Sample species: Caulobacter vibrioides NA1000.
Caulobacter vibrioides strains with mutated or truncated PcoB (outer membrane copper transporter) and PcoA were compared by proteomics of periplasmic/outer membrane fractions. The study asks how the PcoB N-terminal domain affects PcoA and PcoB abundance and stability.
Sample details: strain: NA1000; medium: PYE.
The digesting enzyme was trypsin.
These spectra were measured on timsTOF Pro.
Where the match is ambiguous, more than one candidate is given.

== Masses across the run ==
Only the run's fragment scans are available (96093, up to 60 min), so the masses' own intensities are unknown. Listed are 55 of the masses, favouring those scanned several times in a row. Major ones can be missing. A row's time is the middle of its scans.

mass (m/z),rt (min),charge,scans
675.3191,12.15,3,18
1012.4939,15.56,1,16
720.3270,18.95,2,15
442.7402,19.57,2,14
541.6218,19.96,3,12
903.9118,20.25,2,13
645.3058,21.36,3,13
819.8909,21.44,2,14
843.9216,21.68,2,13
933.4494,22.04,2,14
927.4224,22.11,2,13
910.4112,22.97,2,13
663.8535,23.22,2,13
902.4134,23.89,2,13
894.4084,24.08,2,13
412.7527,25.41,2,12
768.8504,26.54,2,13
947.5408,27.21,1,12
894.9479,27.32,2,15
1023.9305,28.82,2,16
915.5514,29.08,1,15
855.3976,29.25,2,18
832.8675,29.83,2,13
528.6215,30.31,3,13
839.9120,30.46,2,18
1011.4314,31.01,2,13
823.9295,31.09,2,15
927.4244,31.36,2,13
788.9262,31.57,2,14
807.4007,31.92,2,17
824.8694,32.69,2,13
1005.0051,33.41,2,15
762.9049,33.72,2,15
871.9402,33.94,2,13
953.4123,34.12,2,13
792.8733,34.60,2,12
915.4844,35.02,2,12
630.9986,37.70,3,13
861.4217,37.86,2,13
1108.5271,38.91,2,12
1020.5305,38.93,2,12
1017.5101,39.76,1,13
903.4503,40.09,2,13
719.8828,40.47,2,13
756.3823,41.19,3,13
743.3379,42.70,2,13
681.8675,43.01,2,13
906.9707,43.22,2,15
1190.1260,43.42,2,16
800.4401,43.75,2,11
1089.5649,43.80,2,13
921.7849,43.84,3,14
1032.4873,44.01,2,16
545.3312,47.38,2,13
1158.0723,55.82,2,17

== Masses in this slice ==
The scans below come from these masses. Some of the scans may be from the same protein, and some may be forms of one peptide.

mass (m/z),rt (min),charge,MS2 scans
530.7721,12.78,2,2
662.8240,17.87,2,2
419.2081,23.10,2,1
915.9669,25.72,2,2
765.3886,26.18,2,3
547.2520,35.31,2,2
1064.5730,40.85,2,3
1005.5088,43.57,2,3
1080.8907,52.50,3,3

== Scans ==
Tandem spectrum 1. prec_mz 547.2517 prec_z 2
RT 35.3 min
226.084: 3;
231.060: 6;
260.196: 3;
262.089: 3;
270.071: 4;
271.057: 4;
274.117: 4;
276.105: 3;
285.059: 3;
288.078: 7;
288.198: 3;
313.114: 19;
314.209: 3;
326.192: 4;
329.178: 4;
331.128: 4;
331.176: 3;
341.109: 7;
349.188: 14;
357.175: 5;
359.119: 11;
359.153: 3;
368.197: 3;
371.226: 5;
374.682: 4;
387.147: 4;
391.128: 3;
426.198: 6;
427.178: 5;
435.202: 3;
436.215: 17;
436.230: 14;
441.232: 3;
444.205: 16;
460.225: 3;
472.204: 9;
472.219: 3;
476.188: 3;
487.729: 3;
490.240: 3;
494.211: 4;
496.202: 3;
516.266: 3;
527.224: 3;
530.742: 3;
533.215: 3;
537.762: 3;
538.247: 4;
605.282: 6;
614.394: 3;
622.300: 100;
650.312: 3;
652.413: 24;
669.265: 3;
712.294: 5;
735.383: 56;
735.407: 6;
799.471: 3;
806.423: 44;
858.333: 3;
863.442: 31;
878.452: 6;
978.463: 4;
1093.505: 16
Peptide: DN[+0.9840]GAIWSMAK
Confidence in the match: 98%
Ions assigned: 231.060 -> b2, 270.071 -> b3-H2O, 271.057 -> b3-NH3, 274.117 -> WS internal, 288.078 -> b3, 341.109 -> b4-H2O, 349.188 -> y3, 357.175 -> N[+0.9840]GAI internal, 359.119 -> b4, 368.197 -> y6++, 436.215 -> y4, 444.205 -> a5, 472.204 -> b5, 538.247 -> parent-H2O++, 605.282 -> y5-NH3, 622.300 -> y5, 735.383 -> y6, 806.423 -> y7, 858.333 -> b8-H2O, 863.442 -> y8, 978.463 -> y9

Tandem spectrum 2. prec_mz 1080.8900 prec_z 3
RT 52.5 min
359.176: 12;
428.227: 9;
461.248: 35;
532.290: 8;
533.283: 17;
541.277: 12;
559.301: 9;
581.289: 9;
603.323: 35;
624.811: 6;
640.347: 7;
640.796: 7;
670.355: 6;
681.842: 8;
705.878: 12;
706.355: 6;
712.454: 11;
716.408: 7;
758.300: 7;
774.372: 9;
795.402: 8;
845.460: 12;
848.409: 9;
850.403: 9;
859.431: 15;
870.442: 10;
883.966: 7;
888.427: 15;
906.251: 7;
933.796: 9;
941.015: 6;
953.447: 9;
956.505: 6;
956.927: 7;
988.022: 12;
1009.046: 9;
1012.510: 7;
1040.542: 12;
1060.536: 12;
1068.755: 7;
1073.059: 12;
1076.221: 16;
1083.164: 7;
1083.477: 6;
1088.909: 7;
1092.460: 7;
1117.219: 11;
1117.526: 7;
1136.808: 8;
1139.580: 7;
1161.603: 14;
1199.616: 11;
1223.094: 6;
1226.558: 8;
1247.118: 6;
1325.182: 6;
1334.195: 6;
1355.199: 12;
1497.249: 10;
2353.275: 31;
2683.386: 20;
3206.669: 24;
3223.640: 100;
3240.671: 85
Peptide: MLNSINTNPGALLALQNLNSTNTELAATQGR
Confidence in the match: 99%
Ions assigned: 359.176 -> b3, 461.248 -> y4, 532.290 -> y5, 541.277 -> b5-H2O, 559.301 -> b5, 581.289 -> y11++, 603.323 -> y6, 624.811 -> y12++, 681.842 -> y13++, 716.408 -> y7, 774.372 -> b7, 795.402 -> y15++, 845.460 -> y8, 859.431 -> y16++, 888.427 -> b8, 1060.536 -> y10, 1161.603 -> y11, 2353.275 -> y23, 3240.671 -> parent

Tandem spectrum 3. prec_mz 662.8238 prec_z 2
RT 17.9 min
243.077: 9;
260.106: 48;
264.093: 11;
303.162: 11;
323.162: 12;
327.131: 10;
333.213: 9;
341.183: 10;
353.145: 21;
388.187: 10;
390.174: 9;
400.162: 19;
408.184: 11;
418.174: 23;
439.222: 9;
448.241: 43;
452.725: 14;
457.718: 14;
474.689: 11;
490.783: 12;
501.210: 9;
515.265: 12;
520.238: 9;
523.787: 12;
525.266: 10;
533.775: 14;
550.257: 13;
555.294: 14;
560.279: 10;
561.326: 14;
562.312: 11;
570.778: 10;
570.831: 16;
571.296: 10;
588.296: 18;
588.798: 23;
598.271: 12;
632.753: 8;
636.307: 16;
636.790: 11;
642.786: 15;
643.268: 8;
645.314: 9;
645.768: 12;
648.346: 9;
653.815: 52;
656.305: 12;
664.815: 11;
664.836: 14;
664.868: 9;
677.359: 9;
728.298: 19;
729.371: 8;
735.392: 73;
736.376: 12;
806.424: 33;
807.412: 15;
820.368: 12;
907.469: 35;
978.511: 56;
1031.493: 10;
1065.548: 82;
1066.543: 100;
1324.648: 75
Peptide: MQSATASSLN[+0.9840]SVK
Confidence in the match: 99%
Ions assigned: 243.077 -> b2-NH3, 260.106 -> b2, 333.213 -> y3, 400.162 -> b4-H2O, 418.174 -> b4, 448.241 -> y4, 501.210 -> b5-H2O, 561.326 -> y5, 588.296 -> y12-H2O++, 588.798 -> y12-NH3++, 648.346 -> y6, 653.815 -> parent-H2O++, 735.392 -> y7, 806.424 -> y8, 907.469 -> y9, 978.511 -> y10, 1065.548 -> y11, 1066.543 -> y11 isotope, 1324.648 -> parent

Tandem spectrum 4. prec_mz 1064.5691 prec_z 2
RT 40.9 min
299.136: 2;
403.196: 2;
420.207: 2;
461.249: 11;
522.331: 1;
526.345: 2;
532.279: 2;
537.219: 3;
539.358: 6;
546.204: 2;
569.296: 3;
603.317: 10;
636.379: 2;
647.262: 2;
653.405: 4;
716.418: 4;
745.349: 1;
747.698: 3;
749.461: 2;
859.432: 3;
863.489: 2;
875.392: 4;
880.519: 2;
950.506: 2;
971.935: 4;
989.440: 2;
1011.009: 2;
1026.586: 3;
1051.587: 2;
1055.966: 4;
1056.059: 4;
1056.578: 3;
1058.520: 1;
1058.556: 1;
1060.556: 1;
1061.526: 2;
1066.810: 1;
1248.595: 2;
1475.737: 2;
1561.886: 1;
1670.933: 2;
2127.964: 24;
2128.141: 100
Relative to scan 2, the neutral mass is about 1112.52 Da lighter. The peaks in common include that scan's y4, y5, y6, y7, y10 and y16++.
Peptide: LLALQNLNSTNTELAATQGR
Confidence in the match: 90%
Ions assigned: 461.249 -> y4, 522.331 -> b5-NH3, 532.279 -> y5, 539.358 -> b5, 603.317 -> y6, 636.379 -> b6-NH3, 653.405 -> b6, 716.418 -> y7, 749.461 -> b7-NH3, 859.432 -> y16++, 863.489 -> b8-NH3, 880.519 -> b8, 1051.587 -> b10-NH3, 1056.059 -> parent-NH3++, 1060.556 -> y10, 1248.595 -> y12, 1475.737 -> y14, 2128.141 -> parent

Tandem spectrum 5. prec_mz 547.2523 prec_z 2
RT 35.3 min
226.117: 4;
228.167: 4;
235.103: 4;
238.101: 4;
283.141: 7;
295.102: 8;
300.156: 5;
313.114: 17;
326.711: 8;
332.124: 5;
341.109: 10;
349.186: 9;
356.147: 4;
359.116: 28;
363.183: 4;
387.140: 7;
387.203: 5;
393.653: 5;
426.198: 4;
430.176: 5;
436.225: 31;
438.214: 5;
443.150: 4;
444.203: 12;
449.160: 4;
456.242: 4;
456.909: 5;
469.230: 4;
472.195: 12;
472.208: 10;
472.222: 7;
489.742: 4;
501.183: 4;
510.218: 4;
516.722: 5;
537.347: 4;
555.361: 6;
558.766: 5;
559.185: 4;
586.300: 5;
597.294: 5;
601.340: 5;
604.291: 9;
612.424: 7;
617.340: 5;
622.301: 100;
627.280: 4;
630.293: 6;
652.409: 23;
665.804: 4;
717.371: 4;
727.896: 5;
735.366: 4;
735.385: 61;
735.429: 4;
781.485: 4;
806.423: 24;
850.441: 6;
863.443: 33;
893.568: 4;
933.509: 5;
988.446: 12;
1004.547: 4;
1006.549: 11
Same precursor as scan 1 and at about the same time. The peaks in common include that scan's b4, b5, y3, y4, y5, y6, y7 and y8.
Peptide: DN[+0.9840]GAIWSMAK
Confidence in the match: 98%
Ions assigned: 341.109 -> b4-H2O, 349.186 -> y3, 359.116 -> b4, 387.203 -> IWS internal, 436.225 -> y4, 472.208 -> b5, 489.742 -> y9++, 604.291 -> y5-H2O, 622.301 -> y5, 717.371 -> y6-H2O, 735.385 -> y6, 806.423 -> y7, 863.443 -> y8

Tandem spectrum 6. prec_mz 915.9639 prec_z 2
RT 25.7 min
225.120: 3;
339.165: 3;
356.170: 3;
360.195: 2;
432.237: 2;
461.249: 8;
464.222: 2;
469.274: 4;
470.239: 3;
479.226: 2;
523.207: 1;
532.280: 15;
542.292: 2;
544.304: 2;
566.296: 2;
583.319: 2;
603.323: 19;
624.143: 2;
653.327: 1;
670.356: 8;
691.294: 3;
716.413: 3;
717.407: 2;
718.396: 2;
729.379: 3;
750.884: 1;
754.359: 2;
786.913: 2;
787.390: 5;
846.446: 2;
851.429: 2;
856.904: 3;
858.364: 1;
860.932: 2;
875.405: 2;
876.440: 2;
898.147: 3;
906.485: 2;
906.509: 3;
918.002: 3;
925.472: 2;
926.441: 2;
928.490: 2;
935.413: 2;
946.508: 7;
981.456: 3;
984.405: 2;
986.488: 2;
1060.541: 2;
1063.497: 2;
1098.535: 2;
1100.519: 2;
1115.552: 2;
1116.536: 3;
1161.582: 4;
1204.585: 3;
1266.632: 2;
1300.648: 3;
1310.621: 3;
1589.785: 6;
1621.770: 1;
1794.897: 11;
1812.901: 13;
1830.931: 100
Against scan 4, this peptide measures about 297.21 Da lighter. Shared peaks include scan 4's y4, y5, y6, y7 and y10. Moved by the same mass: scan 4's b8 to 583.319 (b5 here).
Peptide: LQNLNSTNTELAATQGR
Confidence in the match: 99%
Ions assigned: 225.120 -> b2-NH3, 339.165 -> b3-NH3, 360.195 -> y3, 461.249 -> y4, 469.274 -> b4, 470.239 -> QNLN internal, 532.280 -> y5, 566.296 -> b5-NH3, 583.319 -> b5, 603.323 -> y6, 653.327 -> b6-NH3, 670.356 -> b6, 716.413 -> y7, 729.379 -> y14-H2O++, 754.359 -> b7-NH3, 928.490 -> y9-H2O, 946.508 -> y9, 986.488 -> b9, 1060.541 -> y10, 1115.552 -> b10, 1161.582 -> y11, 1589.785 -> y15, 1830.931 -> parent

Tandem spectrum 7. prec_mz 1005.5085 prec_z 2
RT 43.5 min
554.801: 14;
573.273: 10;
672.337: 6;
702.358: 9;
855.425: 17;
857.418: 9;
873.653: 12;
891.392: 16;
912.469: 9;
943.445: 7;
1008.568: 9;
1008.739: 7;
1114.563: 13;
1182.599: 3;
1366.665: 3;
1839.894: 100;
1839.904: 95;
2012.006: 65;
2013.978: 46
Peptide: VAPEFQGVDVLTTASYANK
Confidence in the match: 90%
Ions assigned: 672.337 -> b6, 855.425 -> y8, 943.445 -> b9, 1182.599 -> y11, 1839.904 -> y17

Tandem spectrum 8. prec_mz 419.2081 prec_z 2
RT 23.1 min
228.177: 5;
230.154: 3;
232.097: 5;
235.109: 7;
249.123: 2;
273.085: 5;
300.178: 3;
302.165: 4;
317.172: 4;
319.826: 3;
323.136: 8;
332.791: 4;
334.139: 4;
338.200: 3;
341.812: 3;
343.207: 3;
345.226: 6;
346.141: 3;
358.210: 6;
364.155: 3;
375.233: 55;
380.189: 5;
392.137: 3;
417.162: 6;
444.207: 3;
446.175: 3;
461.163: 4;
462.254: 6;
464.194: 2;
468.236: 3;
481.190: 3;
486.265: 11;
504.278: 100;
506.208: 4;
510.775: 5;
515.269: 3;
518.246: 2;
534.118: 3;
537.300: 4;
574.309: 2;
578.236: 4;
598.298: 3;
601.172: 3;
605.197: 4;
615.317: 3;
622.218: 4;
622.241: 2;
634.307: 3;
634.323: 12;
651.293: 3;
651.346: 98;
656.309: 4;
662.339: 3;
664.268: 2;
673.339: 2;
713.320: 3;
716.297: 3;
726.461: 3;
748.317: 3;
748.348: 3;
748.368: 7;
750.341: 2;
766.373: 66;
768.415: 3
Peptide: ADFESLR
Confidence in the match: 98%
Ions assigned: 317.172 -> y5-H2O++, 334.139 -> b3, 358.210 -> y3-NH3, 375.233 -> y3, 486.265 -> y4-H2O, 504.278 -> y4, 634.323 -> y5-NH3, 651.346 -> y5, 748.368 -> y6-H2O, 766.373 -> y6

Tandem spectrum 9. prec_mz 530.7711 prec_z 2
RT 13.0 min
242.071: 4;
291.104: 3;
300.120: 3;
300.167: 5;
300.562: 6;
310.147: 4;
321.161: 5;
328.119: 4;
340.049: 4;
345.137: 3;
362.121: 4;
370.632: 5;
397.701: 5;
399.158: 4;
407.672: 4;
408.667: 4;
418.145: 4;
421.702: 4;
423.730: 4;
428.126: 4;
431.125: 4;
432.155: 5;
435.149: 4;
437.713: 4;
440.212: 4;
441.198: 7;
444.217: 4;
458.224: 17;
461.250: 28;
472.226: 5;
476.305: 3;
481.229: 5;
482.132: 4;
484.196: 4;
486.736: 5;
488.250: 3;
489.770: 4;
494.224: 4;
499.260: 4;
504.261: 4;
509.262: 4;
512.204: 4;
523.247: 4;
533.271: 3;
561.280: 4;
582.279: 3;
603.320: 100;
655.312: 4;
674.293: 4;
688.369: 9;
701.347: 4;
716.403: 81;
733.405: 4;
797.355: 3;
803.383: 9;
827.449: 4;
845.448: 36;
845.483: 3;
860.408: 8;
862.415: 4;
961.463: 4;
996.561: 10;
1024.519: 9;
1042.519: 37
Relative to scan 6, the neutral mass is about 770.39 Da lighter. The peaks in common include that scan's y4, y6 and y7.
Peptide: NTELAATQGR
Confidence in the match: 99%
Ions assigned: 328.119 -> b3-NH3, 345.137 -> b3, 440.212 -> b4-H2O, 441.198 -> b4-NH3, 444.217 -> y4-NH3, 458.224 -> b4, 461.250 -> y4, 582.279 -> b6-H2O, 603.320 -> y6, 701.347 -> b7, 716.403 -> y7, 827.449 -> y8-H2O, 845.448 -> y8

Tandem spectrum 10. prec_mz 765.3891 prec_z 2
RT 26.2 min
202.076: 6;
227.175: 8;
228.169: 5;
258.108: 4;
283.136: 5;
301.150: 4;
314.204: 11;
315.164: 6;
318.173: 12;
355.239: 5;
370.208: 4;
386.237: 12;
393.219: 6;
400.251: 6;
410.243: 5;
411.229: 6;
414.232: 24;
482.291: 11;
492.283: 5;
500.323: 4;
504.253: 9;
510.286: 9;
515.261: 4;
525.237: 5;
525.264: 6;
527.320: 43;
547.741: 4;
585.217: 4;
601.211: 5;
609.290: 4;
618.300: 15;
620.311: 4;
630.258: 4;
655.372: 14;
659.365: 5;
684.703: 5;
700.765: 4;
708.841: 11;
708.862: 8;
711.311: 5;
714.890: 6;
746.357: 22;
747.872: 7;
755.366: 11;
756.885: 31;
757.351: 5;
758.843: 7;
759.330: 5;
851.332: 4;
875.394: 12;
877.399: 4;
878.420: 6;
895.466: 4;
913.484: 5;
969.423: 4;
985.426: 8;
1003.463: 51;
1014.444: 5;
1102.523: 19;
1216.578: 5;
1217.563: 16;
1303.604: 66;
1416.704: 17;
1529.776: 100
Peptide: ILSNVQEQNWGNK
Confidence in the match: 99%
Ions assigned: 227.175 -> b2, 258.108 -> QE internal, 301.150 -> y3-NH3, 314.204 -> b3, 315.164 -> LSN internal, 318.173 -> y3, 410.243 -> b4-H2O, 411.229 -> b4-NH3, 414.232 -> LSNV internal, 504.253 -> y4, 510.286 -> b5-NH3, 527.320 -> b5, 618.300 -> y5, 655.372 -> b6, 708.841 -> y12++, 746.357 -> y6, 756.885 -> parent-NH3++, 875.394 -> y7, 895.466 -> b8-NH3, 1003.463 -> y8, 1102.523 -> y9, 1216.578 -> y10, 1303.604 -> y11, 1416.704 -> y12, 1529.776 -> parent

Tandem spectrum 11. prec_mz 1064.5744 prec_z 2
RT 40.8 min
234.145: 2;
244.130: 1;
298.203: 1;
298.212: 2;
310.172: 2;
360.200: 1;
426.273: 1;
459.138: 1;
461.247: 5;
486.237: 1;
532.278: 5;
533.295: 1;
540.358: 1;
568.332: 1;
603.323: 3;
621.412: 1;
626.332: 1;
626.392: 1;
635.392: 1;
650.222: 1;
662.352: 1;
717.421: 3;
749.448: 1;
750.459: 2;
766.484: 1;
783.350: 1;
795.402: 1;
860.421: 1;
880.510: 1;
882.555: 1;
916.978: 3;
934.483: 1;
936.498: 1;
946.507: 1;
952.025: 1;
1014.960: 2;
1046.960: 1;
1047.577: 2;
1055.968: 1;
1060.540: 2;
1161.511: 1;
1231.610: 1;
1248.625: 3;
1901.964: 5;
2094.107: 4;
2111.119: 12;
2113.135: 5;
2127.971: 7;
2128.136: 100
Same precursor as scan 4 and at about the same time. The peaks in common include scan 4's b8, y4, y5, y6 and y10.
Peptide: LLALQNLNSTNTELAATQGR
Confidence in the match: 98%
Ions assigned: 298.212 -> b3, 360.200 -> y3, 461.247 -> y4, 532.278 -> y5, 603.323 -> y6, 635.392 -> b6-H2O, 749.448 -> b7-NH3, 766.484 -> b7, 795.402 -> y15++, 880.510 -> b8, 946.507 -> y9, 1060.540 -> y10, 1231.610 -> y12-NH3, 1248.625 -> y12, 1901.964 -> y18, 2128.136 -> parent

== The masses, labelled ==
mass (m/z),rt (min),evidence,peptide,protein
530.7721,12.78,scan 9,NTELAATQGR,fljL
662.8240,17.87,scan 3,MQSATASSLN[+0.9840]SVK,fljL
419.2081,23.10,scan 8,ADFESLR,fljL
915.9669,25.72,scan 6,LQNLNSTNTELAATQGR,fljL
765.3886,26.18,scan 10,ILSNVQEQNWGNK,DUF1800 domain-containing protein (A0A0H3CAT6)
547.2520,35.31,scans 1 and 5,DN[+0.9840]GAIWSMAK,fljL
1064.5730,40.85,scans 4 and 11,LLALQNLNSTNTELAATQGR,fljL
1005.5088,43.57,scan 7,VAPEFQGVDVLTTASYANK,DUF1800 domain-containing protein (A0A0H3CAT6)
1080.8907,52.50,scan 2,MLNSINTNPGALLALQNLNSTNTELAATQGR,fljL

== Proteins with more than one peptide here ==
- Scans 1, 2, 3, 4, 5, 6, 8, 9 and 11: 7 peptides of Flagellin FljL (fljL, P18914). These scans cover residues 1-31, 43-65 and 114-120 of its 273 residues.
- Scans 7 and 10: 2 peptides of DUF1800 domain-containing protein (CCNA_02497, A0A0H3CAT6). These scans cover residues 483-514 of its 601 residues.